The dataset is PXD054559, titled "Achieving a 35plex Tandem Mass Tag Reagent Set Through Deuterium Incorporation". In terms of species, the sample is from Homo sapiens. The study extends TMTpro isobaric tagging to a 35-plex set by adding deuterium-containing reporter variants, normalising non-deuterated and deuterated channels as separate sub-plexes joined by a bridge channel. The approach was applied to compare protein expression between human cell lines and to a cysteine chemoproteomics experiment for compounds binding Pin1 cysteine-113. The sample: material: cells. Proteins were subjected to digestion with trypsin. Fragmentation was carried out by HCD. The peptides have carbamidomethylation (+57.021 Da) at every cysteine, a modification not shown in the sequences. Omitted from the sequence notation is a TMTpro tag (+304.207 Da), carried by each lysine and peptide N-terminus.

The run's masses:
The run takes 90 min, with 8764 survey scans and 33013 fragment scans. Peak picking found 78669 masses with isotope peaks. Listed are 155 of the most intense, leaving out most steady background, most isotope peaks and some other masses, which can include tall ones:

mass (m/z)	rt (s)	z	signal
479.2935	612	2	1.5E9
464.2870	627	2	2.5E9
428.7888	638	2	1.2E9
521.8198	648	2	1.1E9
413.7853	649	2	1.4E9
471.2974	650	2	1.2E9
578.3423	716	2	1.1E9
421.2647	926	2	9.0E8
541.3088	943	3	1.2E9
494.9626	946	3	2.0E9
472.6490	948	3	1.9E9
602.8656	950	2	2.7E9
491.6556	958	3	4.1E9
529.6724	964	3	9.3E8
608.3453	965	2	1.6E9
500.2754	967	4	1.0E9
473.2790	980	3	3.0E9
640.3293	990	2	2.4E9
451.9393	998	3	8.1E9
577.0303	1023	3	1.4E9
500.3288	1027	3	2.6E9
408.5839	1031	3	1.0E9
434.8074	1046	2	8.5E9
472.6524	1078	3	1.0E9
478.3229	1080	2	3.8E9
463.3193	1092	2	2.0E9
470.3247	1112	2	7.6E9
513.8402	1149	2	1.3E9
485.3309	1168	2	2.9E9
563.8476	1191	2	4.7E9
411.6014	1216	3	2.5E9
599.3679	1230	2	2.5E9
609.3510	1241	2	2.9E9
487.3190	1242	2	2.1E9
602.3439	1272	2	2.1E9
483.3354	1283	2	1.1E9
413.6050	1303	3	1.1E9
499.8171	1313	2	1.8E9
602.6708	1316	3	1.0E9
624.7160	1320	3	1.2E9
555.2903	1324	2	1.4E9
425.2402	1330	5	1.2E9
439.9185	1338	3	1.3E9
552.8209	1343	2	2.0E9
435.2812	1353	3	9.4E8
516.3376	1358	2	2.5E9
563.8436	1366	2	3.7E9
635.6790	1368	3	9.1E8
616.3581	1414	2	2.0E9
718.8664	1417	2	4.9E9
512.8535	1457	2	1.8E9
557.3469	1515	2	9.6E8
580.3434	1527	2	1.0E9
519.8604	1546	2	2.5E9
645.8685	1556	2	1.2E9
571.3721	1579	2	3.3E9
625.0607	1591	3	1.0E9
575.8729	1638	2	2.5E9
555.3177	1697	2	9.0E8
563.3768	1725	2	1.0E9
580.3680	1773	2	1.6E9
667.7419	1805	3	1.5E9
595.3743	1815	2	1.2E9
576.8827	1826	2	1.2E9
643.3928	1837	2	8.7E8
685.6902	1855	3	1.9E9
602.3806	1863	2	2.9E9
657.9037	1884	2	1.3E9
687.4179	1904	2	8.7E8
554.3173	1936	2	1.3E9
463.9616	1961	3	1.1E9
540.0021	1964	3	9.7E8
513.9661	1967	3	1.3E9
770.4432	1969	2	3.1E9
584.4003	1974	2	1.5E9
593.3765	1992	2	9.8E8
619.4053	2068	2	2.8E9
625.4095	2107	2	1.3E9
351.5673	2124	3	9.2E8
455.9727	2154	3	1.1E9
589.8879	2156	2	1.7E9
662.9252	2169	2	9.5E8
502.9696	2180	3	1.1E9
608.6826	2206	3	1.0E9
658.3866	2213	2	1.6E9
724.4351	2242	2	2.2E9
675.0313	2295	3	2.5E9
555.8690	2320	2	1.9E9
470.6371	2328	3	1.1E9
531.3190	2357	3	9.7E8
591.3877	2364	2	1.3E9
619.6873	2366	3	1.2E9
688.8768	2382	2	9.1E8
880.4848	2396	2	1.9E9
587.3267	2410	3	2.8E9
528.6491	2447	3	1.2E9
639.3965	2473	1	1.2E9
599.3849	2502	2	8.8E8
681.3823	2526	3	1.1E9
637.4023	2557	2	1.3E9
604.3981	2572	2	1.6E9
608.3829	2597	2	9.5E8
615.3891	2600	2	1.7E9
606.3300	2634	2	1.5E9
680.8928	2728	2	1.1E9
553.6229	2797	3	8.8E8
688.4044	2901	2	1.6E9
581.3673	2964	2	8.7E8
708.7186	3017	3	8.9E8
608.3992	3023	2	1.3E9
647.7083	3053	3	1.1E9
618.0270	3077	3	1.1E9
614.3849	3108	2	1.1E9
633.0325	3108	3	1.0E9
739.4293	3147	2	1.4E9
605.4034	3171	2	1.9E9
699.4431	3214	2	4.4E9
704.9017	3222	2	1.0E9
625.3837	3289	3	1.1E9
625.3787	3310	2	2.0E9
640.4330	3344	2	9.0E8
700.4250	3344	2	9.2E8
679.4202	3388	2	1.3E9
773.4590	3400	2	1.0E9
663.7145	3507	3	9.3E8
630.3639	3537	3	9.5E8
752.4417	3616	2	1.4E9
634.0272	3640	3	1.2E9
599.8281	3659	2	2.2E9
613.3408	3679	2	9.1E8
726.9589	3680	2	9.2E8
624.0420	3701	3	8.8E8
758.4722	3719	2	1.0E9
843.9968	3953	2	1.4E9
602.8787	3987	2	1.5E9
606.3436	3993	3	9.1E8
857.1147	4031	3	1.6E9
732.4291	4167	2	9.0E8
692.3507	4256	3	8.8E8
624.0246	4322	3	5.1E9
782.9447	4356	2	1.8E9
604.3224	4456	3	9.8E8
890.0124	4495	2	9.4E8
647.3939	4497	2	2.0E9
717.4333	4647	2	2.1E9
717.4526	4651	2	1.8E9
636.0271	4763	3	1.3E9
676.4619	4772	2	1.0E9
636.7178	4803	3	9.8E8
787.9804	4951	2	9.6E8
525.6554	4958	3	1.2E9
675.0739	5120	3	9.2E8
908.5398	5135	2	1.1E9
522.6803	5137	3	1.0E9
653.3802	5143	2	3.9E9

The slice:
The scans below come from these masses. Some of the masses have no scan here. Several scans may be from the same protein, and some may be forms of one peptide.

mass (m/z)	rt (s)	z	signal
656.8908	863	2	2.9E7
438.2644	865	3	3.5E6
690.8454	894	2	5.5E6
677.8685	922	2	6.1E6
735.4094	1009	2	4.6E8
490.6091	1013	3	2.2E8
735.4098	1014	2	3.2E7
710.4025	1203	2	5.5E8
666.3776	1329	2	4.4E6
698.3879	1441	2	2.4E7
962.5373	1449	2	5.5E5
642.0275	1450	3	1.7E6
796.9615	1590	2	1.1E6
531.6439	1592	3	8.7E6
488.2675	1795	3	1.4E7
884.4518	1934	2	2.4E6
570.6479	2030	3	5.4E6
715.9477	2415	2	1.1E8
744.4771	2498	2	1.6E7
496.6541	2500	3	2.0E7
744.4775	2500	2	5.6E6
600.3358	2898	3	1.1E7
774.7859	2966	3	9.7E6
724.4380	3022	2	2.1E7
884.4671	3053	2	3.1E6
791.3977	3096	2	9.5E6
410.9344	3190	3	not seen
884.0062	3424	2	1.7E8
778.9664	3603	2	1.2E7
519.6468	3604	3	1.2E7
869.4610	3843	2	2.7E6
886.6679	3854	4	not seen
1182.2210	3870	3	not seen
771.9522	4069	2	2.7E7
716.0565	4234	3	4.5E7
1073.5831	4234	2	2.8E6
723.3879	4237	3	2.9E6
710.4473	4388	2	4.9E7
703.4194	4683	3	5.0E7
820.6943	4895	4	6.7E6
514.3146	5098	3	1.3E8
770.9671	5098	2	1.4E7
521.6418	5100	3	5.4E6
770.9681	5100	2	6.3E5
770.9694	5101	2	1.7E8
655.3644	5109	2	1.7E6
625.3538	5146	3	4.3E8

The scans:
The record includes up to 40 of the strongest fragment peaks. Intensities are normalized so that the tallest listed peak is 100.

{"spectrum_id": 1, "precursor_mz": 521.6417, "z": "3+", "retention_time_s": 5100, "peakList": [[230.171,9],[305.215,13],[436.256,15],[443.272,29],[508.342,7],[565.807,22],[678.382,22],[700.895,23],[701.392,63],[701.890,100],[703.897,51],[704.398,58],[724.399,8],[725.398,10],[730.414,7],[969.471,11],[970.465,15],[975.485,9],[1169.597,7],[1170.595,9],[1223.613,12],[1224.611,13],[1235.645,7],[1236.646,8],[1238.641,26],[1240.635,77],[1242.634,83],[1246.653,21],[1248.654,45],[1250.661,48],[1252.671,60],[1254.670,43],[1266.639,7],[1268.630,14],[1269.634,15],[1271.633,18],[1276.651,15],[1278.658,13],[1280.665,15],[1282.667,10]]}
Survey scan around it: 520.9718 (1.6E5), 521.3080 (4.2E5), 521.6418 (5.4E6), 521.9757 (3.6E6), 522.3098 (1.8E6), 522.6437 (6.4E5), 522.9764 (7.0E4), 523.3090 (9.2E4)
Explained peaks: -
Top candidate: none found

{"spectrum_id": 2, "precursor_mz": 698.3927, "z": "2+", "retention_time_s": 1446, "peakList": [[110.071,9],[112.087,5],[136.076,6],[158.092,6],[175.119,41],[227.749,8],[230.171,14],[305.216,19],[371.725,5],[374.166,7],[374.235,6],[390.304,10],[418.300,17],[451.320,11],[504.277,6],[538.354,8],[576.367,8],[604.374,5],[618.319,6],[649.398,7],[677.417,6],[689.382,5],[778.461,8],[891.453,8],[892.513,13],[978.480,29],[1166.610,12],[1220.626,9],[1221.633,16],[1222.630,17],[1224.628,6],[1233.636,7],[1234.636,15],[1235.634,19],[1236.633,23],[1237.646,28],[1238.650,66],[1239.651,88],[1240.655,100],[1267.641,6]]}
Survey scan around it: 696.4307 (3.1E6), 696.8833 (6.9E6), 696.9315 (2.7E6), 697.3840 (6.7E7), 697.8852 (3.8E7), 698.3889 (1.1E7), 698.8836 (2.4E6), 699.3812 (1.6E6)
Explained peaks:
112.09 → R-NH3 immonium
158.09 → y1-NH3+
175.12 → y1+
305.22 → cleaved tag
374.17 → y3-NH3+
390.30 → a1+
418.30 → b1+
504.28 → y4+
576.37 → b3+
618.32 → y5+
677.42 → b4+
689.38 → p-H2O++
778.46 → b5+
891.45 → y8+
892.51 → b6+
978.48 → y9+
Top candidate: ISATTNLSER (secure)
Protein: Homeobox protein Hox-C13 (HOXC13, P31276) (or a close relative)

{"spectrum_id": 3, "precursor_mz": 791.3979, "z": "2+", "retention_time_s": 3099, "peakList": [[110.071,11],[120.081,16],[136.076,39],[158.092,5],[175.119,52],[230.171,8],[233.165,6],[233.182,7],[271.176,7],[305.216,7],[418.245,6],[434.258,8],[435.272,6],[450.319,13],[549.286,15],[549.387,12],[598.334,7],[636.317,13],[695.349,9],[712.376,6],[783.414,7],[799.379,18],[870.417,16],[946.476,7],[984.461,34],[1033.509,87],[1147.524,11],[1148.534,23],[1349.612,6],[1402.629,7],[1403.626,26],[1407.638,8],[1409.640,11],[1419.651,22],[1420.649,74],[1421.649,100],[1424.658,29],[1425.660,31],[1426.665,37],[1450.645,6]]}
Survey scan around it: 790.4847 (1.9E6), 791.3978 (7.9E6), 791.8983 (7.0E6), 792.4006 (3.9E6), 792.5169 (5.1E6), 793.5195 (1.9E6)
Explained peaks:
120.08 → F immonium
136.08 → Y immonium
158.09 → y1-NH3+
175.12 → y1+
271.18 → y2-NH3+
305.22 → cleaved tag
418.25 → y3-NH3+
434.26 → b1+
435.27 → y3+
549.29 → b2+
598.33 → y4+
636.32 → b3+
695.35 → y5-NH3+
712.38 → y5+
783.41 → y6+
799.38 → b4+
870.42 → b5+
946.48 → y7+
984.46 → b6+
1033.51 → y8+
1147.52 → b7+
1148.53 → y9+
Top candidate: EDSYANYFIR (secure)
Protein: Bargin (BARGIN, Q6ZT62) (or a close relative)

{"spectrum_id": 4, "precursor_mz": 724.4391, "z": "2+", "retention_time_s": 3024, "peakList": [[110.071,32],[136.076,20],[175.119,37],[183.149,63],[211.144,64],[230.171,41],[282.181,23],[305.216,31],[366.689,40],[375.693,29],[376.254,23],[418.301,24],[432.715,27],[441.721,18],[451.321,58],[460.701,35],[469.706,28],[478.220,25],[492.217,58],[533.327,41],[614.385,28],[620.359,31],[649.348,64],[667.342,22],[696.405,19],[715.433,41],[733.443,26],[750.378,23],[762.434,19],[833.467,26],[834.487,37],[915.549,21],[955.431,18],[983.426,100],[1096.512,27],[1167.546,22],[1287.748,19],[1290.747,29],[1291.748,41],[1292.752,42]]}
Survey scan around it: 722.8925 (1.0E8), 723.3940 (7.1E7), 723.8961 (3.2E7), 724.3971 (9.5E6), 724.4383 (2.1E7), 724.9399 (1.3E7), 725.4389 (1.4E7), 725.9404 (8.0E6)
Explained peaks:
136.08 → Y immonium
305.22 → cleaved tag
418.30 → b1+
451.32 → y1+
533.33 → b2+
614.39 → y2+
620.36 → b3+
715.43 → y3+
733.44 → b4+
834.49 → b5+
915.55 → y5+
Top candidate: LDSLTYK (secure)
Protein: Chloride channel CLIC-like protein 1 (CLCC1, Q96S66)

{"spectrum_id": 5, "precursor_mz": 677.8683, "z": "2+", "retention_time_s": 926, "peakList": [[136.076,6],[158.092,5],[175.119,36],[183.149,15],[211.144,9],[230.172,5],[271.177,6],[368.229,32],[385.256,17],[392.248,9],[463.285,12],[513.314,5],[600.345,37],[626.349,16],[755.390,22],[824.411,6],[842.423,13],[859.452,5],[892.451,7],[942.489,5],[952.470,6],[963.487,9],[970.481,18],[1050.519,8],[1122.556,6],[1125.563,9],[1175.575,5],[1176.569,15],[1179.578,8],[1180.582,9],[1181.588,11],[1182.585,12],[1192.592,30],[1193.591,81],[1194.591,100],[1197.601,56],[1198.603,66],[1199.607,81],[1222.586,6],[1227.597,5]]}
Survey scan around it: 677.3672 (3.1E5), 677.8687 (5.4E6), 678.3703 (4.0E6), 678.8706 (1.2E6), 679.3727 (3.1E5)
Explained peaks:
136.08 → Y immonium
158.09 → y1-NH3+
175.12 → y1+
271.18 → y2-NH3+
368.23 → y3-NH3+
385.26 → y3+
392.25 → b1+
463.29 → b2+
513.31 → y4+
600.35 → y5+
626.35 → b3+
755.39 → b4+
824.41 → b5-H2O+
842.42 → b5+
892.45 → y7+
942.49 → a6+
952.47 → b6-H2O+
963.49 → y8+
970.48 → b6+
Top candidate: SAYESQPIR (secure)
Protein: Small ribosomal subunit protein mS39 (PTCD3, Q96EY7)

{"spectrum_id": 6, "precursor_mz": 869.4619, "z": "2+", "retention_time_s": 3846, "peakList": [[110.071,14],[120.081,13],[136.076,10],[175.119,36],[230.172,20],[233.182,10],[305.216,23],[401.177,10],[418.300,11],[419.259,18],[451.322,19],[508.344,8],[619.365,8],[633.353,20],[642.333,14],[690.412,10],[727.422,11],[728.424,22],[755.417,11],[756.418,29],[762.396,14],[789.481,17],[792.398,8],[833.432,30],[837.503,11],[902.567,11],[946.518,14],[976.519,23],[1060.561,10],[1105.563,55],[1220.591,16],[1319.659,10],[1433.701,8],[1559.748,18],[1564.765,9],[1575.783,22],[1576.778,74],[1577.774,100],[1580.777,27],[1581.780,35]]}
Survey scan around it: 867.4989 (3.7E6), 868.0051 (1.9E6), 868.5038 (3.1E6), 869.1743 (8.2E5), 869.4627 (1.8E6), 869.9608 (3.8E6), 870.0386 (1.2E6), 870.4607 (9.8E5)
Explained peaks:
120.08 → F immonium
175.12 → y1+
305.22 → cleaved tag
401.18 → y3-NH3+
419.26 → b1+
633.35 → b3+
762.40 → b4+
792.40 → y6+
833.43 → b5+
946.52 → b6+
976.52 → y8+
1060.56 → b7+
1105.56 → y9+
1220.59 → y10+
1319.66 → y11+
Top candidate: NVDEAINFINER (secure)
Protein: Aldehyde dehydrogenase family 3 member A2 (ALDH3A2, P51648)

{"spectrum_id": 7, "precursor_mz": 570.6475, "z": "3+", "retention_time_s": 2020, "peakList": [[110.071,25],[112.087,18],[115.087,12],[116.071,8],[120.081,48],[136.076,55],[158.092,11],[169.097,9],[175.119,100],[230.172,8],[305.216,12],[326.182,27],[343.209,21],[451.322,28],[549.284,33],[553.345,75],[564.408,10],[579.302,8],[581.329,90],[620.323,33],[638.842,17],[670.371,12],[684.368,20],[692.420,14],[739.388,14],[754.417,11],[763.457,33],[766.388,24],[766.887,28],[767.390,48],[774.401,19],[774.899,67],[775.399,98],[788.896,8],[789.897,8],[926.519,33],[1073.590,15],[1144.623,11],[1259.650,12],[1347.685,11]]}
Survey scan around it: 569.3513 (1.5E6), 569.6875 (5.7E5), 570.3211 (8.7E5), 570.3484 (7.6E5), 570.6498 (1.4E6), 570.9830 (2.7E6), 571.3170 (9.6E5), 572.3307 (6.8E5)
Explained peaks:
112.09 → R-NH3 immonium
120.08 → F immonium
136.08 → Y immonium
158.09 → y1-NH3+
169.10 → int PA
175.12 → y1+
305.22 → cleaved tag
326.18 → y3-NH3+
343.21 → y3+
549.28 → b2+
553.35 → y5+
579.30 → b7++
581.33 → y10++
620.32 → b3+
638.84 → y11++
684.37 → b9++
692.42 → y6-NH3+
763.46 → y7-NH3+
767.39 → b4+
926.52 → y8-NH3+
1073.59 → y9-NH3+
1144.62 → y10-NH3+
1259.65 → y11-NH3+
Top candidate: EDAFYARPLPAR (secure)
Protein: Membrane-bound acylglycerophosphatidylinositol O-acyltransferase MBOAT7 (MBOAT7, Q96N66)

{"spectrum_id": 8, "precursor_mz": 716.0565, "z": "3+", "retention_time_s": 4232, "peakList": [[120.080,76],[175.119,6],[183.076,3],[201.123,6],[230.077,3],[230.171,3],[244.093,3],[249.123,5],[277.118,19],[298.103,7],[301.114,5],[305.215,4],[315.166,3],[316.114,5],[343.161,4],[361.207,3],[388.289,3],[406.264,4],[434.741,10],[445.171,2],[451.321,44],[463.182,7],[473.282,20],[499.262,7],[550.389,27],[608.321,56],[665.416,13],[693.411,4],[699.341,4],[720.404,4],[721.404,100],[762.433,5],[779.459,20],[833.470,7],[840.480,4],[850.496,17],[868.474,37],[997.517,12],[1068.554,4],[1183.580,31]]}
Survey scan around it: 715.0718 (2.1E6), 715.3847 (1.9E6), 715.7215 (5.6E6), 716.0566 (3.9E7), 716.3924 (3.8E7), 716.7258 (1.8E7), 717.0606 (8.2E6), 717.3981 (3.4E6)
Explained peaks:
120.08 → F immonium
230.08 → int ND
249.12 → int FE-CO
277.12 → int FE
298.10 → int EAD-H2O
301.11 → int AND
305.22 → cleaved tag
316.11 → int EAD
406.26 → b1+
451.32 → y1+
463.18 → int FEAD
550.39 → y2+
608.32 → b3+
665.42 → y3+
693.41 → a4+
721.40 → b4+
762.43 → y4-NH3+
779.46 → y4+
833.47 → y5-NH3+
840.48 → a5+
850.50 → y5+
868.47 → b5+
997.52 → b6+
1068.55 → b7+
1183.58 → b8+
Top candidate: TSDIFEADIANDVK (secure)
Protein: Unconventional prefoldin RPB5 interactor 1 (URI1, O94763)

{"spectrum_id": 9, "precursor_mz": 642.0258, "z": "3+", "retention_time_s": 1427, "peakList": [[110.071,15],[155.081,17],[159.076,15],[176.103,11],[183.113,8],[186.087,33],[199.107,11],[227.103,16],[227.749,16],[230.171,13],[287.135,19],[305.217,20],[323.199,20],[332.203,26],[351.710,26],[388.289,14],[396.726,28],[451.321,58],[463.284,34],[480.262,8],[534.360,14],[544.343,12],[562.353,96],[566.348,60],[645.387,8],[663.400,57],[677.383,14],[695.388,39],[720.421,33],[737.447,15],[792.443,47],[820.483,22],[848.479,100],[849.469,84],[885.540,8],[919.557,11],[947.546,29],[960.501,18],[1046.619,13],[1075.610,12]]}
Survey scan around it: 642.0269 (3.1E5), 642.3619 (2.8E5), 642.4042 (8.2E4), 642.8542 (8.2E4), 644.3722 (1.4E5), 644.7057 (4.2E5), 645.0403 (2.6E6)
Explained peaks:
155.08 → int GP
159.08 → int TG
186.09 → int GQ
199.11 → int PE-CO
227.10 → int PE
287.14 → int TGQ
305.22 → cleaved tag
396.73 → y4++
451.32 → y1+
463.28 → b2+
480.26 → y6-H2O++
534.36 → a3+
544.34 → b3-H2O+
562.35 → b3+
566.35 → y2+
645.39 → b4-H2O+
663.40 → b4+
677.38 → y3-H2O+
695.39 → y3+
720.42 → b5+
792.44 → y4+
820.48 → a6+
848.48 → b6+
849.47 → y5+
919.56 → a7+
947.55 → b7+
960.50 → y6-NH3+
1075.61 → b8+
Top candidate: GTVTGQVQGPEDK (secure)
Protein: Acylphosphatase-2 (ACYP2, P14621)

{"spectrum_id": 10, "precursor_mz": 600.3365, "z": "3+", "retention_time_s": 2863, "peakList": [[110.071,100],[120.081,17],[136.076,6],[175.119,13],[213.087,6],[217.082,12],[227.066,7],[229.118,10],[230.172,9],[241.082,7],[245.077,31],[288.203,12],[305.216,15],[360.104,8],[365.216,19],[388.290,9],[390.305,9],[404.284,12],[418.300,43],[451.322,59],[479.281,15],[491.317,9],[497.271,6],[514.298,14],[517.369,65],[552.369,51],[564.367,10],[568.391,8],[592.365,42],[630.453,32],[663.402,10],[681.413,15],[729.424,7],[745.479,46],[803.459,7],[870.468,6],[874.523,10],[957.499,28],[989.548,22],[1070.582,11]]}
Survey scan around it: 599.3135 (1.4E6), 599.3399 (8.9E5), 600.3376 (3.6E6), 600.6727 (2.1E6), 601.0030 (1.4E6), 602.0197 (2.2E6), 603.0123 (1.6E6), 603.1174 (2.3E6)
Explained peaks:
110.07 → H immonium
175.12 → y1+
288.20 → y2+
305.22 → cleaved tag
365.22 → b4++
479.28 → b2+
497.27 → y4-NH3+
514.30 → y4+
564.37 → a3+
592.37 → b3+
729.42 → b4+
870.47 → y7+
957.50 → y8+
1070.58 → y9+
Top candidate: SSIHISNLEPELR (probable)
Protein: Sideroflexin-3 (SFXN3, Q9BWM7)
Probably mixed in: LVLDEDEETK, 3+, precursor 600.34. Ions: y1+ 451.32, b2+ 517.37, y2+ 552.37, b3+ 630.45, y3+ 681.41, b4+ 745.48, b5+ 874.52, b6+ 989.55

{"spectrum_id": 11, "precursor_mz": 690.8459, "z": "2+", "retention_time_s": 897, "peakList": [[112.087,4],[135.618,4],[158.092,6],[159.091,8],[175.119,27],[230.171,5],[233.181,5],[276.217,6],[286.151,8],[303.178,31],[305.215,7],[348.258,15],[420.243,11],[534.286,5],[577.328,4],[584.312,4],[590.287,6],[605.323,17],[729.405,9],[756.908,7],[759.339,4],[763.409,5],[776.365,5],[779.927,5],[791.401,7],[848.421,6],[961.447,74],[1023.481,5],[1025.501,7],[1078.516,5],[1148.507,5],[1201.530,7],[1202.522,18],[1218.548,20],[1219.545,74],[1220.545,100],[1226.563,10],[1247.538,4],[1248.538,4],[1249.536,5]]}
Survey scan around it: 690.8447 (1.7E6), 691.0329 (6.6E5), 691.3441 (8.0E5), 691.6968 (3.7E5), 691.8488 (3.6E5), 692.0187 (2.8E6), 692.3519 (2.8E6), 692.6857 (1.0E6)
Explained peaks:
112.09 → R-NH3 immonium
158.09 → y1-NH3+
159.09 → W immonium
175.12 → y1+
286.15 → y2-NH3+
303.18 → y2+
305.22 → cleaved tag
420.24 → b1+
534.29 → b3+
577.33 → a4+
590.29 → y5+
605.32 → b4+
759.34 → y6-NH3+
763.41 → a5+
776.37 → y6+
791.40 → b5+
848.42 → b6+
961.45 → y9+
1078.52 → b8+
Top candidate: DGGAWGTEQR (secure)
Protein: Galectin-1 (LGALS1, P09382)

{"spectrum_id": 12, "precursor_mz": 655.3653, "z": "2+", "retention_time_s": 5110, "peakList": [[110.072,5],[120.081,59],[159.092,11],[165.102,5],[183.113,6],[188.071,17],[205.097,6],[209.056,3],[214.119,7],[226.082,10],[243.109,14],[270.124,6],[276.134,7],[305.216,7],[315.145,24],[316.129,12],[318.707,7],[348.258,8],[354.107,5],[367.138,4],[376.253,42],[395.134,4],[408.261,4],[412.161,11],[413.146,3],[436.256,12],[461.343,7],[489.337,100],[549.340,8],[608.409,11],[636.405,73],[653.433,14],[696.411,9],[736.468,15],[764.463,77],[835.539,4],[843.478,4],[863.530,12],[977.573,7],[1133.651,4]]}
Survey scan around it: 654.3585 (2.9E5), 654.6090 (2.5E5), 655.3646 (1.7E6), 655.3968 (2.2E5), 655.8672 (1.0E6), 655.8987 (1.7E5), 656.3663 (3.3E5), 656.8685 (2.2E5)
Explained peaks:
120.08 → F immonium
159.09 → W immonium
205.10 → y1+
214.12 → int VN
243.11 → int NQ
276.13 → int FQ
305.22 → cleaved tag
315.15 → y2-H2O+
316.13 → y2-NH3+
348.26 → a1+
376.25 → b1+
461.34 → a2+
489.34 → b2+
608.41 → a3+
636.41 → b3+
736.47 → a4+
764.46 → b4+
835.54 → a5+
863.53 → b5+
977.57 → b6+
Top candidate: ALFQVNQW (secure)
Protein: Eukaryotic translation initiation factor 4 gamma 2 (EIF4G2, P78344)

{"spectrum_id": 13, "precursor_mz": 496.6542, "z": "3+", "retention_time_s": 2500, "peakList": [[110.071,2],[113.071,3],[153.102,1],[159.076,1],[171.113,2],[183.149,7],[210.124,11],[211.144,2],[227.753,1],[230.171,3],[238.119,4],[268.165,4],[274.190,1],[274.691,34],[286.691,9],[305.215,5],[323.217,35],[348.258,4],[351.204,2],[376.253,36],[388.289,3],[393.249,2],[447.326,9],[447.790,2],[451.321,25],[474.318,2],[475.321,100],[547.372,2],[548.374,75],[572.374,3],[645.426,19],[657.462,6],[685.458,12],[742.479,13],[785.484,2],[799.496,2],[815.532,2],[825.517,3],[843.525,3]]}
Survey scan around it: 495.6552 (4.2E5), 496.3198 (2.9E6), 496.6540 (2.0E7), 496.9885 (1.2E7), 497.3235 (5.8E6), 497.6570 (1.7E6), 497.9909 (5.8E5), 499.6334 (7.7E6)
Explained peaks:
159.08 → int GT
171.11 → int IG
183.15 → int PI-CO
211.14 → int PI
268.17 → int PIG
274.69 → y2++
305.22 → cleaved tag
323.22 → y3++
348.26 → a1+
376.25 → b1+
393.25 → y5-H2O++
447.33 → a2+
451.32 → y1+
475.32 → b2+
548.37 → y2+
572.37 → b3+
645.43 → y3+
657.46 → a4+
685.46 → b4+
742.48 → b5+
785.48 → y5-H2O+
815.53 → a6+
825.52 → b6-H2O+
843.53 → b6+
Top candidate: AVPIGTPPK (secure)
Protein: Protein PAT1 homolog 1 (PATL1, Q86TB9)

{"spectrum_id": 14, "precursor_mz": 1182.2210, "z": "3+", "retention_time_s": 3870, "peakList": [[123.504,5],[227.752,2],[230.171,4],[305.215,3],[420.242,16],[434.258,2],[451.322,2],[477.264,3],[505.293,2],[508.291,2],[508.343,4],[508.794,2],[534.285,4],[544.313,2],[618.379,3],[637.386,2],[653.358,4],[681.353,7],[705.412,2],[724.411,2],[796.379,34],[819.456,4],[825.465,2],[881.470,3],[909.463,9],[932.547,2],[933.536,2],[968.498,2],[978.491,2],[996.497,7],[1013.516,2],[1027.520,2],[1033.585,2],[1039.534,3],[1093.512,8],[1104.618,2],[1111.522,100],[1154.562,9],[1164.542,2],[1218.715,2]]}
Explained peaks:
305.22 → cleaved tag
434.26 → b1+
451.32 → y1+
505.29 → b2+
508.34 → y2+
618.38 → b3+
637.39 → y3+
705.41 → b4+
724.41 → y4+
819.46 → b5+
825.47 → y5+
932.55 → b6+
1027.52 → y7+
1033.59 → b7+
1104.62 → b8+
Top candidate: EALSNLTALTSDSDTDSSSDSDSDTSEGK with an M+1 precursor (probable)
Protein: Small ribosomal subunit protein mS39 (PTCD3, Q96EY7)

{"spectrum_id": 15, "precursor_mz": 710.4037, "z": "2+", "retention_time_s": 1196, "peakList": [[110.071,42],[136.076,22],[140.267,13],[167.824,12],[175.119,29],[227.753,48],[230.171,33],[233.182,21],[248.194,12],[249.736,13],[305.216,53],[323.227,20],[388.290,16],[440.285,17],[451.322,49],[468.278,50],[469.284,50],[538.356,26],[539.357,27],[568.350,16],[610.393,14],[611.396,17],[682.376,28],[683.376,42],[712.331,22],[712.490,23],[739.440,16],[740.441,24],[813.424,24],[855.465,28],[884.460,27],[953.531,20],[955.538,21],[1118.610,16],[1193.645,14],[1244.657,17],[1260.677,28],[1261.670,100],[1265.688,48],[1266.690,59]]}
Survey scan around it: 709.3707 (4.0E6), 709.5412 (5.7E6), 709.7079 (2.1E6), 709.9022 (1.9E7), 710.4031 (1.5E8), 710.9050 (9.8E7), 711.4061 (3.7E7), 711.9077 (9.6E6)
Explained peaks: -
Top candidate: none found

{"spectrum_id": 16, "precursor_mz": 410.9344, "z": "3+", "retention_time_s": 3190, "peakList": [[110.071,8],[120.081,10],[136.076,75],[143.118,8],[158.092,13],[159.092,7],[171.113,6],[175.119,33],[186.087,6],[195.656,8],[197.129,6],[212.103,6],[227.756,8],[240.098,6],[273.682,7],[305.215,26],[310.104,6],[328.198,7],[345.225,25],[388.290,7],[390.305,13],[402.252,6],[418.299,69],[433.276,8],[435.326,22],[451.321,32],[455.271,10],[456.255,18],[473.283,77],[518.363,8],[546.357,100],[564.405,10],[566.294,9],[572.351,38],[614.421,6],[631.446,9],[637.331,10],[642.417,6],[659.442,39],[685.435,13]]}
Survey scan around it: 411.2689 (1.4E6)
Explained peaks:
143.12 → int GI-CO
158.09 → y1-NH3+
171.11 → int GI
175.12 → y1+
186.09 → int QG
305.22 → cleaved tag
328.20 → y3-NH3+
345.23 → y3+
390.31 → a1+
418.30 → b1+
455.27 → y4-H2O+
456.26 → y4-NH3+
473.28 → y4+
518.36 → a2+
546.36 → b2+
572.35 → y5+
631.45 → a3+
642.42 → b3-NH3+
659.44 → b3+
685.44 → y6+
Top candidate: LQLVQGIR (secure)
Protein: Protein PAT1 homolog 1 (PATL1, Q86TB9)

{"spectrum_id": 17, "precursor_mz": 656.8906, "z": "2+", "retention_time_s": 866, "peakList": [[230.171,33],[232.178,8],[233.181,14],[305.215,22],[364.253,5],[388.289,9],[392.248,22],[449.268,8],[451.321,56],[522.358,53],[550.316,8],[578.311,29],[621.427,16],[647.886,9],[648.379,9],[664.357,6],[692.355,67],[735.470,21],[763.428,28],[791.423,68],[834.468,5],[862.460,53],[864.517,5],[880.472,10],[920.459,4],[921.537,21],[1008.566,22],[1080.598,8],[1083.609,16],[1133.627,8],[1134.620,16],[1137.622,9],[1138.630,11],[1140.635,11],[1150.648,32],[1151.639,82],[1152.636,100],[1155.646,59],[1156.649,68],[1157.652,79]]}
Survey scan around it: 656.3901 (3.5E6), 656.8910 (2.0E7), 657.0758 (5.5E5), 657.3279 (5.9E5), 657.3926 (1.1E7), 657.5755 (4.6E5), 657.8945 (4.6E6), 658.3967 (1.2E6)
Explained peaks:
305.22 → cleaved tag
364.25 → a1+
392.25 → b1+
449.27 → b2+
451.32 → y1+
522.36 → y2+
550.32 → a3+
578.31 → b3+
621.43 → y3+
647.89 → p-H2O++
648.38 → p-NH3++
664.36 → a4+
692.36 → b4+
735.47 → y4+
763.43 → a5+
791.42 → b5+
834.47 → a6+
862.46 → b6+
864.52 → y5+
921.54 → y6+
Top candidate: SGENVAK (secure)
Protein: Small ribosomal subunit protein mS39 (PTCD3, Q96EY7)

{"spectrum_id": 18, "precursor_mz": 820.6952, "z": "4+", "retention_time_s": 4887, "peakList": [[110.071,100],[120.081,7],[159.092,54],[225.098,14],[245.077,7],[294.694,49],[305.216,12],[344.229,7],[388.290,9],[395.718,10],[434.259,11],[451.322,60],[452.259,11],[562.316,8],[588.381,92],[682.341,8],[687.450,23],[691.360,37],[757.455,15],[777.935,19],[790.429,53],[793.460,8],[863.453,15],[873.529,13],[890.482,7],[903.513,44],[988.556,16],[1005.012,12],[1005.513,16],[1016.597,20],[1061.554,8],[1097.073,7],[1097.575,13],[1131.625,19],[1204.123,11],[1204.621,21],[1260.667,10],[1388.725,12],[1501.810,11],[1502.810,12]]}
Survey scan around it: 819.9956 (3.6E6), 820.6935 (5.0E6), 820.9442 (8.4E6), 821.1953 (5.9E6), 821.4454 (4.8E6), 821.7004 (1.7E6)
Explained peaks:
110.07 → H immonium
159.09 → W immonium
225.10 → int HS
245.08 → int DE
294.69 → y2++
305.22 → cleaved tag
344.23 → y3++
434.26 → b1+
451.32 → y1+
562.32 → b2+
588.38 → y2+
687.45 → y3+
691.36 → b3+
777.94 → y11++
790.43 → b4+
863.45 → b12++
873.53 → y4+
903.51 → b5+
988.56 → y5+
1005.01 → b15++
1005.51 → b15++ 13C
1016.60 → b6+
1061.55 → b16++
1097.07 → b17++
1097.58 → b17++ 13C
1131.63 → b7+
1204.12 → b19++
1204.62 → b19++ 13C
1260.67 → b8+
1388.73 → b9+
1501.81 → b10+
1502.81 → b10+ 13C
Top candidate: EQEVLIDEQLHSPEGLAVDWVHK (secure)
Protein: Low-density lipoprotein receptor-related protein 8 (LRP8, Q14114)

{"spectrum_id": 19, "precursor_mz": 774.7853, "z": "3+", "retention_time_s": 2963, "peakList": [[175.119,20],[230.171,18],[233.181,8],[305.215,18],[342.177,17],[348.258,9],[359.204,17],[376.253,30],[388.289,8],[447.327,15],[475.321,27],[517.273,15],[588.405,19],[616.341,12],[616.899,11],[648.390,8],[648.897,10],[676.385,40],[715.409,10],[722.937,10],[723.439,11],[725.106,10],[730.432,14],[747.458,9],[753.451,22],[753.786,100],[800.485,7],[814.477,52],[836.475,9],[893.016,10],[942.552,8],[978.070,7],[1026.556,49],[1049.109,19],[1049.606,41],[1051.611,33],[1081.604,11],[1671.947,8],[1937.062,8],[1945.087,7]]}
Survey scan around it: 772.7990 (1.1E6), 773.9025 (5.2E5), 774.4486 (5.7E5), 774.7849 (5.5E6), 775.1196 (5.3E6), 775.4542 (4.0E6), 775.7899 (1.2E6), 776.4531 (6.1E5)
Explained peaks:
175.12 → y1+
305.22 → cleaved tag
342.18 → y3-NH3+
348.26 → a1+
359.20 → y3+
376.25 → b1+
447.33 → a2+
475.32 → b2+
517.27 → y5+
588.41 → b3+
616.34 → y6+
648.90 → b6++
715.41 → y7+
753.45 → p-CH4SO+++
800.49 → b5-CH4SO+
814.48 → y8+
1026.56 → y10+
Top candidate: AVLM(+15.99)EKPDVVVGTPSR (secure)
Protein: Probable ATP-dependent RNA helicase DDX56 (DDX56, Q9NY93)

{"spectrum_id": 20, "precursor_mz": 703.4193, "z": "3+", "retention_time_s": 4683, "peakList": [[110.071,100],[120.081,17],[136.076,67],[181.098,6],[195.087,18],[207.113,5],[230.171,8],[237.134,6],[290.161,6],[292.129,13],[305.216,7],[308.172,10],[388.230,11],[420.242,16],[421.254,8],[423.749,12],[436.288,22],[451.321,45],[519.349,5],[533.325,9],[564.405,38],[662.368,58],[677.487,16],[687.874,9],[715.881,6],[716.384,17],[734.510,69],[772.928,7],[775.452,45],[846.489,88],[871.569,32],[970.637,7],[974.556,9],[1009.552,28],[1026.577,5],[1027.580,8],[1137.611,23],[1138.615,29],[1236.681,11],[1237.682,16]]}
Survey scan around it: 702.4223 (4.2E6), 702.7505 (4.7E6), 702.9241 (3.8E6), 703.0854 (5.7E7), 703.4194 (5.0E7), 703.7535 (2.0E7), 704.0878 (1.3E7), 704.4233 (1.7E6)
Explained peaks:
110.07 → H immonium
136.08 → Y immonium
195.09 → int HG
237.13 → int VH
292.13 → int YQ
305.22 → cleaved tag
308.17 → int HGL
420.24 → b1+
421.25 → int HGLL
436.29 → y5++
451.32 → y1+
533.33 → b2+
564.41 → y2+
662.37 → b3+
677.49 → y3+
715.88 → b10++
716.38 → b10++ 13C
734.51 → y4+
775.45 → b4+
846.49 → b5+
871.57 → y5+
970.64 → y6+
1009.55 → b6+
1137.61 → b7+
1138.62 → b7+ 13C
1236.68 → b8+
1237.68 → b8+ 13C
Top candidate: DLELAYQVHGLLK with an M+1 precursor (probable)
Protein: Small ribosomal subunit protein mS39 (PTCD3, Q96EY7)

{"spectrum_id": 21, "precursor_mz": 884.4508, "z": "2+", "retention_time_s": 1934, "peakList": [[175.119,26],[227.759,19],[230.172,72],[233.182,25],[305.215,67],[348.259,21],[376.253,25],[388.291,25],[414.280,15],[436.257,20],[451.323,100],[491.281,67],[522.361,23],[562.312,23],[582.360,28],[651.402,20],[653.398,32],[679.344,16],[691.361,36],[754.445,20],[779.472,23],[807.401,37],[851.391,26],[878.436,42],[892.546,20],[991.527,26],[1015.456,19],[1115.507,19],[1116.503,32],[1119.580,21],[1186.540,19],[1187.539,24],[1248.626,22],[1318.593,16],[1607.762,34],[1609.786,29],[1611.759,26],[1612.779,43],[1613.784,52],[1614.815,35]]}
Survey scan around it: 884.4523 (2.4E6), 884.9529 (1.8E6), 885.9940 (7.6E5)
Explained peaks:
305.22 → cleaved tag
348.26 → a1+
376.25 → b1+
451.32 → y1+
491.28 → b2+
562.31 → b3+
582.36 → y2+
653.40 → y3+
691.36 → b4+
754.45 → y4+
851.39 → b5+
1115.51 → b7+
1186.54 → b8+
1187.54 → b8+ 13C
Top candidate: ADAECYTAMK (secure)
Protein: Erlin-2 (ERLIN2, O94905)

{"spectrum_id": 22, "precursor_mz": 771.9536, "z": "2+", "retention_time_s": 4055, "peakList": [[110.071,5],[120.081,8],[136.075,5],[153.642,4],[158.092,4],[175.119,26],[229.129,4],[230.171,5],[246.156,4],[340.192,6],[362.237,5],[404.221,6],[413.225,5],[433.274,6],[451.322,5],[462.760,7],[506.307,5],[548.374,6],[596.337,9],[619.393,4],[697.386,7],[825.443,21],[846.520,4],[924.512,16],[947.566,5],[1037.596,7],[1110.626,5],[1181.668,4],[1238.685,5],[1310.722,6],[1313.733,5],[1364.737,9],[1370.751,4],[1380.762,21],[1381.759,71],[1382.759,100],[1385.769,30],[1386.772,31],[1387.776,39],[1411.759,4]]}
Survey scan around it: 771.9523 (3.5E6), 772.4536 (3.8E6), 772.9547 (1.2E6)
Explained peaks:
120.08 → F immonium
136.08 → Y immonium
158.09 → y1-NH3+
175.12 → y1+
229.13 → y2-NH3+
246.16 → y2+
362.24 → b1+
433.27 → b2+
506.31 → y4+
596.34 → b3+
619.39 → y5+
697.39 → b4+
825.44 → b5+
846.52 → y7+
924.51 → b6+
947.57 → y8+
1037.60 → b7+
1110.63 → y9+
1181.67 → y10+
Top candidate: GAYTQVIFLAR (secure)
Protein: Lysosomal alpha-glucosidase (GAA, P10253)

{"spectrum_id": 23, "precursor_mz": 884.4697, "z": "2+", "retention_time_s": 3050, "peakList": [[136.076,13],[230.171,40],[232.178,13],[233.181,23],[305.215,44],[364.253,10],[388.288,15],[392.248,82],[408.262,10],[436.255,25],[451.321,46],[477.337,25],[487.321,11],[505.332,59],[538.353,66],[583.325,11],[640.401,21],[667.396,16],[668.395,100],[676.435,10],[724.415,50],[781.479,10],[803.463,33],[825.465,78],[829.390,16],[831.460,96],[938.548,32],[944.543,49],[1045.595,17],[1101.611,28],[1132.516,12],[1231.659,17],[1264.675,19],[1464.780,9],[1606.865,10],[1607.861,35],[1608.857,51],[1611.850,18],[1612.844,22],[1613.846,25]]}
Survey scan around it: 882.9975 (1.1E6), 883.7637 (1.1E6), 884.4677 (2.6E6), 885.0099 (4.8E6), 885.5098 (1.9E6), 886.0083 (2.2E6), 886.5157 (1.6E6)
Explained peaks:
305.22 → cleaved tag
408.26 → a1+
436.26 → b1+
451.32 → y1+
538.35 → y2+
583.33 → b2+
781.48 → y5+
829.39 → b4+
Top candidate: MFMDSAGSVSK (probable)
Protein: Erlin-2 (ERLIN2, O94905)

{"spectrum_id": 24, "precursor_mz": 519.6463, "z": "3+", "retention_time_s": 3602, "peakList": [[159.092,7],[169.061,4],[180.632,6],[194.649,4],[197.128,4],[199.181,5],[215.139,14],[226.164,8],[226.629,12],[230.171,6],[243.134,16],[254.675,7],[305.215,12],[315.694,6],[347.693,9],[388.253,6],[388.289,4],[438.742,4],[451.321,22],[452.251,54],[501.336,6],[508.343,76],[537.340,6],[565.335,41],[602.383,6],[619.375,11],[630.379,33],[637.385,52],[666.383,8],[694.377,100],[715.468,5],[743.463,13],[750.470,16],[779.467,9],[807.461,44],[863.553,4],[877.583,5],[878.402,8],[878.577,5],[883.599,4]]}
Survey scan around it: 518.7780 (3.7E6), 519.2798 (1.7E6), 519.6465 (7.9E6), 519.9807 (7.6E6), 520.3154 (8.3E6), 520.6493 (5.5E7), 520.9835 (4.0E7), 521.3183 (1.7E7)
Explained peaks:
215.14 → int LE-CO
226.16 → y1++
243.13 → int LE
254.68 → y2++
305.22 → cleaved tag
451.32 → y1+
452.25 → b1+
501.34 → b2-CH4SO+
508.34 → y2+
537.34 → a2+
565.34 → b2+
619.38 → y3-H2O+
630.38 → b3-CH4SO+
637.39 → y3+
666.38 → a3+
694.38 → b3+
743.46 → b4-CH4SO+
750.47 → y4+
779.47 → a4+
807.46 → b4+
863.55 → y5+
Top candidate: M(+15.99)LEILEGK (secure)
Protein: Eukaryotic translation initiation factor 4 gamma 2 (EIF4G2, P78344)

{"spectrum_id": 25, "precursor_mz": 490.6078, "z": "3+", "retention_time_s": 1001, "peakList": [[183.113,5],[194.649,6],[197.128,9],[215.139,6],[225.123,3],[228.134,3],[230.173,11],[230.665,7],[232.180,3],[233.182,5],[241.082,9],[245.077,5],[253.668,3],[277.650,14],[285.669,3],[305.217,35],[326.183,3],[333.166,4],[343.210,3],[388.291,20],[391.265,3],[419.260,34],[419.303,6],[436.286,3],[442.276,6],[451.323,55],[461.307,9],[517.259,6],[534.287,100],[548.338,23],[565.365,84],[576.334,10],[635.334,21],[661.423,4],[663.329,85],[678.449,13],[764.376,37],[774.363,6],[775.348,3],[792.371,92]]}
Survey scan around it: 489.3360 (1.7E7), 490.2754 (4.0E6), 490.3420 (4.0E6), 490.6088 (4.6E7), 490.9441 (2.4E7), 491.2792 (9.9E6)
Explained peaks:
228.13 → int LN
245.08 → int DE
305.22 → cleaved tag
391.27 → a1+
419.26 → b1+
451.32 → y1+
517.26 → b2-NH3+
534.29 → b2+
548.34 → y2-NH3+
565.37 → y2+
635.33 → a3+
661.42 → y3-NH3+
663.33 → b3+
678.45 → y3+
764.38 → a4+
774.36 → b4-H2O+
775.35 → b4-NH3+
792.37 → b4+
Top candidate: NDEELNK (secure)
Protein: Histone H2A type 1-B/E (H2AC4, P04908) (or a close relative)

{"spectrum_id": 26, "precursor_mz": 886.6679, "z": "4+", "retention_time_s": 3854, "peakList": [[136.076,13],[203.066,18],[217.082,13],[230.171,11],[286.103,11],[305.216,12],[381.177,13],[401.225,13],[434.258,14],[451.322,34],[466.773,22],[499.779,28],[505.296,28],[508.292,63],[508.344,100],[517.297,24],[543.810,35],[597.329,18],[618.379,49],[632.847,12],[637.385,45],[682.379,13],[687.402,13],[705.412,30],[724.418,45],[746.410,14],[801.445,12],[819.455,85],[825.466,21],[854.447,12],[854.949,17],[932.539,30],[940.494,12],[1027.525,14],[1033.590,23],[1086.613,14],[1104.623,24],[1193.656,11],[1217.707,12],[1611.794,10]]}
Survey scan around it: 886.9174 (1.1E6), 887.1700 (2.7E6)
Explained peaks:
203.07 → int SD
217.08 → int DT
305.22 → cleaved tag
434.26 → b1+
451.32 → y1+
505.30 → b2+
508.34 → y2+
618.38 → b3+
637.39 → y3+
687.40 → b4-H2O+
705.41 → b4+
724.42 → y4+
801.45 → b5-H2O+
819.46 → b5+
825.47 → y5+
932.54 → b6+
940.49 → y6+
1027.53 → y7+
1033.59 → b7+
1086.61 → b8-H2O+
1104.62 → b8+
1217.71 → b9+
Top candidate: EALSNLTALTSDSDTDSSSDSDSDTSEGK (secure)
Protein: Small ribosomal subunit protein mS39 (PTCD3, Q96EY7)

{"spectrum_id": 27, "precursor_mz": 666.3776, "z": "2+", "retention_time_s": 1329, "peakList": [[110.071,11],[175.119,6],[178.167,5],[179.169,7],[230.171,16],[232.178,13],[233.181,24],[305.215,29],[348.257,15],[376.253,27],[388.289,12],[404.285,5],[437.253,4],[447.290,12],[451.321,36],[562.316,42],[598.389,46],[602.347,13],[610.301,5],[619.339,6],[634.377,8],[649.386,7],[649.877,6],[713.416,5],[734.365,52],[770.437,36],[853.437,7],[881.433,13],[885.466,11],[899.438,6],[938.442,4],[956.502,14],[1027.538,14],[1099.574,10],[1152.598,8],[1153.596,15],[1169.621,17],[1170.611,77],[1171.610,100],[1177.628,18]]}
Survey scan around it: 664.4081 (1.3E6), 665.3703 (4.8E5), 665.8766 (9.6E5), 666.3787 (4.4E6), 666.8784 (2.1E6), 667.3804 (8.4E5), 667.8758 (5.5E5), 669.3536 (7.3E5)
Explained peaks:
305.22 → cleaved tag
348.26 → a1+
376.25 → b1+
447.29 → b2+
451.32 → y1+
562.32 → b3+
598.39 → y2+
619.34 → b4+
713.42 → y3+
734.37 → b5+
770.44 → y4+
853.44 → a6+
881.43 → b6+
885.47 → y5+
956.50 → y6+
Top candidate: AADGDFK (secure)
Protein: Galectin-1 (LGALS1, P09382)

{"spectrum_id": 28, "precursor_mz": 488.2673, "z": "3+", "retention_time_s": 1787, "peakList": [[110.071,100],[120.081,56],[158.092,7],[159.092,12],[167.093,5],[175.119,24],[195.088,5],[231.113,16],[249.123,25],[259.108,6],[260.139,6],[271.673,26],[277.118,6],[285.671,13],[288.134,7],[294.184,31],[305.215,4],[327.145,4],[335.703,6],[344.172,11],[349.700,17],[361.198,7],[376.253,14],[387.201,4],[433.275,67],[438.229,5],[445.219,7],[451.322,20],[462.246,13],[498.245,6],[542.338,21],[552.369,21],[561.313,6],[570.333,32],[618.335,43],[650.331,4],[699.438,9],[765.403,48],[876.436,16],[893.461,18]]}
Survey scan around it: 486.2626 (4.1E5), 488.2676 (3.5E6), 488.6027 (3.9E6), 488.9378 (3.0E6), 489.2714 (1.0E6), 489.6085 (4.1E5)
Explained peaks:
110.07 → H immonium
120.08 → F immonium
158.09 → y1-NH3+
159.09 → W immonium
167.09 → int GH-CO
175.12 → y1+
195.09 → int GH
260.14 → int TW-CO
285.67 → b3++
288.13 → int TW
305.22 → cleaved tag
344.17 → y2-NH3+
349.70 → b4++
361.20 → y2+
376.25 → b1+
387.20 → int VTW
433.28 → b2+
438.23 → y7-H2O++
445.22 → y3-NH3+
462.25 → y3+
542.34 → a3+
561.31 → y4+
570.33 → b3+
618.34 → y5+
765.40 → y6+
876.44 → y7-NH3+
893.46 → y7+
Top candidate: AGHQFGVTWR (secure)
Protein: Small ribosomal subunit protein mS39 (PTCD3, Q96EY7)

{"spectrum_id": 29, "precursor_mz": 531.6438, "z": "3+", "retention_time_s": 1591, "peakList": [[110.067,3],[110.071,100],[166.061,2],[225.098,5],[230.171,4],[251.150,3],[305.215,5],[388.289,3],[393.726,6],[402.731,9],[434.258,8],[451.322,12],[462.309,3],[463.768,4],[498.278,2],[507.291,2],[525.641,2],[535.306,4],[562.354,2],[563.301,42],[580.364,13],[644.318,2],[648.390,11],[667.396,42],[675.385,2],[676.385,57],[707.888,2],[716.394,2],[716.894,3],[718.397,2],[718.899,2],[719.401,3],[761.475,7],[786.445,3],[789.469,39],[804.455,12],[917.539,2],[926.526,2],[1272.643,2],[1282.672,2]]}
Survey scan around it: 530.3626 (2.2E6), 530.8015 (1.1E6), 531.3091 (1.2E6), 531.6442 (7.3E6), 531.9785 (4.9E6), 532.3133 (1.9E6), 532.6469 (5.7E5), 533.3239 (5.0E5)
Explained peaks:
110.07 → H immonium
225.10 → int HS
251.15 → int LH
305.22 → cleaved tag
393.73 → y4-H2O++
402.73 → y4++
434.26 → b1+
451.32 → y1+
463.77 → b5++
498.28 → b6-H2O++
525.64 → p-H2O+++
535.31 → a2+
562.35 → y2-H2O+
563.30 → b2+
580.36 → y2+
648.39 → a3+
667.40 → y3+
676.39 → b3+
761.48 → a4+
786.45 → y4-H2O+
789.47 → b4+
804.46 → y4+
917.54 → y5+
926.53 → b5+
Top candidate: EELLHSEK (secure)
Protein: Probable ATP-dependent RNA helicase DDX56 (DDX56, Q9NY93)

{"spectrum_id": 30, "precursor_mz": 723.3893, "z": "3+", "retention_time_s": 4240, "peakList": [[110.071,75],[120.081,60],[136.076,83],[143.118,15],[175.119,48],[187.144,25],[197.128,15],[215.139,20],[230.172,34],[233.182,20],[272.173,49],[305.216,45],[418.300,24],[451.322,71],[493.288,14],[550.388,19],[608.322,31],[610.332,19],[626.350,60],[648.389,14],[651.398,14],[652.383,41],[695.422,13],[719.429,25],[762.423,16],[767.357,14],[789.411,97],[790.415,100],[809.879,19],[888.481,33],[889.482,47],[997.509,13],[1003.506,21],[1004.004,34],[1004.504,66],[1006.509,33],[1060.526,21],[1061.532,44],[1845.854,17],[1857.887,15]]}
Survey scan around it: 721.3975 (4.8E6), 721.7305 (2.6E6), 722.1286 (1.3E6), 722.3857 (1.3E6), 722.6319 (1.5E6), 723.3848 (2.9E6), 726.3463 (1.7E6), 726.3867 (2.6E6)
Explained peaks:
120.08 → F immonium
305.22 → cleaved tag
451.32 → y1+
493.29 → b2+
550.39 → y2+
608.32 → b3+
997.51 → b6+
Top candidate: TSDIFEADIANDVK and a sodium ion in place of a proton (+21.982 Da), position not fixed by the fragments (outside chance)
Protein: Unconventional prefoldin RPB5 interactor 1 (URI1, O94763), if the peptide is right

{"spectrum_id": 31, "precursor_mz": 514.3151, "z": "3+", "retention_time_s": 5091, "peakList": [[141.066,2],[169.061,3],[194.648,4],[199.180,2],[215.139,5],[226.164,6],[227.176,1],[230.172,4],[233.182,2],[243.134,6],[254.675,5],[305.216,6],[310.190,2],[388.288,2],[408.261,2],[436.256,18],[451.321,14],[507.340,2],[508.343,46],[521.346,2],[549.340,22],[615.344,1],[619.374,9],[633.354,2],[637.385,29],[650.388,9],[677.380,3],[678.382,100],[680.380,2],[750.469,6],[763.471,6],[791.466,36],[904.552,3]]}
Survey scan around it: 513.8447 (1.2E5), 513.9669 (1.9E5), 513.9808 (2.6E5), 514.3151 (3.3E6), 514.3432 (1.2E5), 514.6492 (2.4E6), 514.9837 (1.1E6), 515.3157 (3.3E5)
Compared with scan 24, this peptide measures about 15.99 Da lighter. Shared peaks include that scan's y1+, y1++, y2+, y2++, y3+ and y4+. Moved by the same mass: that scan's b1+ to 436.26, b2+ to 549.34, b3+ to 678.38, b4+ to 791.47.
Explained peaks:
199.18 → int IL-CO
215.14 → int LE-CO
226.16 → y1++
227.18 → int IL
243.13 → int LE
254.68 → y2++
305.22 → cleaved tag
310.19 → y3-H2O++
408.26 → a1+
436.26 → b1+
451.32 → y1+
508.34 → y2+
521.35 → a2+
549.34 → b2+
619.37 → y3-H2O+
637.39 → y3+
650.39 → a3+
678.38 → b3+
750.47 → y4+
763.47 → a4+
791.47 → b4+
904.55 → b5+
Top candidate: MLEILEGK (secure)
Protein: Eukaryotic translation initiation factor 4 gamma 2 (EIF4G2, P78344)

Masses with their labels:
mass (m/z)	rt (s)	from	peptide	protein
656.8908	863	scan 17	SGENVAK	PTCD3
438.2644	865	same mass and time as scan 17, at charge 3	SGENVAK	PTCD3
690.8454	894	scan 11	DGGAWGTEQR	LGALS1
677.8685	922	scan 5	SAYESQPIR	PTCD3
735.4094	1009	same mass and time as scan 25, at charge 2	NDEELNK	H2AC4 (or a close relative)
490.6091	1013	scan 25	NDEELNK	H2AC4 (or a close relative)
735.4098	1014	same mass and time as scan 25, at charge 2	NDEELNK	H2AC4 (or a close relative)
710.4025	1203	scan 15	no label	-
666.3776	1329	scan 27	AADGDFK	LGALS1
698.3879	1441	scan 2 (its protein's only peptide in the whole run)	ISATTNLSER	HOXC13 (or a close relative) (rests on one peptide)
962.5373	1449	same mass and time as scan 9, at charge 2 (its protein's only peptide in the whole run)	GTVTGQVQGPEDK	ACYP2 (rests on one peptide)
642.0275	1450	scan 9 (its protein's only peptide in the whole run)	GTVTGQVQGPEDK	ACYP2 (rests on one peptide)
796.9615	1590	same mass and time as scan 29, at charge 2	EELLHSEK	DDX56
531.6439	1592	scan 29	EELLHSEK	DDX56
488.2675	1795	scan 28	AGHQFGVTWR	PTCD3
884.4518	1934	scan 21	ADAECYTAMK	ERLIN2
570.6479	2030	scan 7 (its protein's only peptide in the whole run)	EDAFYARPLPAR	MBOAT7 (rests on one peptide)
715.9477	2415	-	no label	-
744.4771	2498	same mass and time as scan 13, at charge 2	AVPIGTPPK	PATL1
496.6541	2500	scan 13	AVPIGTPPK	PATL1
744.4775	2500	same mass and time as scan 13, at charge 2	AVPIGTPPK	PATL1
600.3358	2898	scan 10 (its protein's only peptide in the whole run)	SSIHISNLEPELR	SFXN3 (rests on one peptide)
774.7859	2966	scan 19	AVLM(+15.99)EKPDVVVGTPSR	DDX56
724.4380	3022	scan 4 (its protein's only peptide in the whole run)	LDSLTYK	CLCC1 (rests on one peptide)
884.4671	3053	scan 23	MFMDSAGSVSK	ERLIN2
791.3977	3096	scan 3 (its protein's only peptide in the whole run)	EDSYANYFIR	BARGIN (or a close relative) (rests on one peptide)
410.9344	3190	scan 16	LQLVQGIR	PATL1
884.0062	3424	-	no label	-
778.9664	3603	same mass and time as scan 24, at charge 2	M(+15.99)LEILEGK	EIF4G2
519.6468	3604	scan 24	M(+15.99)LEILEGK	EIF4G2
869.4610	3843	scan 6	NVDEAINFINER	ALDH3A2
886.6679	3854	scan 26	EALSNLTALTSDSDTDSSSDSDSDTSEGK	PTCD3
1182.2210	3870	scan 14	EALSNLTALTSDSDTDSSSDSDSDTSEGK with an M+1 precursor	PTCD3
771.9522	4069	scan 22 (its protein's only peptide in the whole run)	GAYTQVIFLAR	GAA (rests on one peptide)
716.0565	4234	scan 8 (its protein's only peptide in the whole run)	TSDIFEADIANDVK	URI1 (rests on one peptide)
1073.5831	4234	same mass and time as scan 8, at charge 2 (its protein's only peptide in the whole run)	TSDIFEADIANDVK	URI1 (rests on one peptide)
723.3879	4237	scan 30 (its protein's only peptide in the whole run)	TSDIFEADIANDVK with a sodium ion in place of a proton (+21.982 Da); the site is not settled (only a guess)	URI1, if the peptide is right (rests on one peptide)
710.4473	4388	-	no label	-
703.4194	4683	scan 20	DLELAYQVHGLLK with an M+1 precursor	PTCD3
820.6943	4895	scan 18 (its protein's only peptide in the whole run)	EQEVLIDEQLHSPEGLAVDWVHK	LRP8 (rests on one peptide)
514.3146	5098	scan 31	MLEILEGK	EIF4G2
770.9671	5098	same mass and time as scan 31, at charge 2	MLEILEGK	EIF4G2
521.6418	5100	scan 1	no label	-
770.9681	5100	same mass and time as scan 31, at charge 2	MLEILEGK	EIF4G2
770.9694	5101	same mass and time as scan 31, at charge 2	MLEILEGK	EIF4G2
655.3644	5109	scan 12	ALFQVNQW	EIF4G2
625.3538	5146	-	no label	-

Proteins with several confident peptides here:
- Scans 5, 14, 17, 20, 26 and 28: 5 peptides of Small ribosomal subunit protein mS39 (PTCD3, Q96EY7). These scans cover residues 112-118, 230-239, 428-440, 557-565 and 661-689 of its 689 residues.
- Scans 11 and 27: 2 peptides of Galectin-1 (LGALS1, P09382). These scans cover residues 65-74 and 122-128 of its 135 residues.
- Scans 12, 24 and 31: 2 peptides of Eukaryotic translation initiation factor 4 gamma 2 (EIF4G2, P78344). These scans cover residues 715-722 and 883-890 of its 907 residues.
- Scans 13 and 16: 2 peptides of Protein PAT1 homolog 1 (PATL1, Q86TB9). These scans cover residues 189-197 and 763-770 of its 770 residues.
- Scans 19 and 29: 2 peptides of Probable ATP-dependent RNA helicase DDX56 (DDX56, Q9NY93). These scans cover residues 129-144 and 452-459 of its 547 residues.
- Scans 21 and 23: 2 peptides of Erlin-2 (ERLIN2, O94905). These scans cover residues 258-267 and 304-314 of its 339 residues.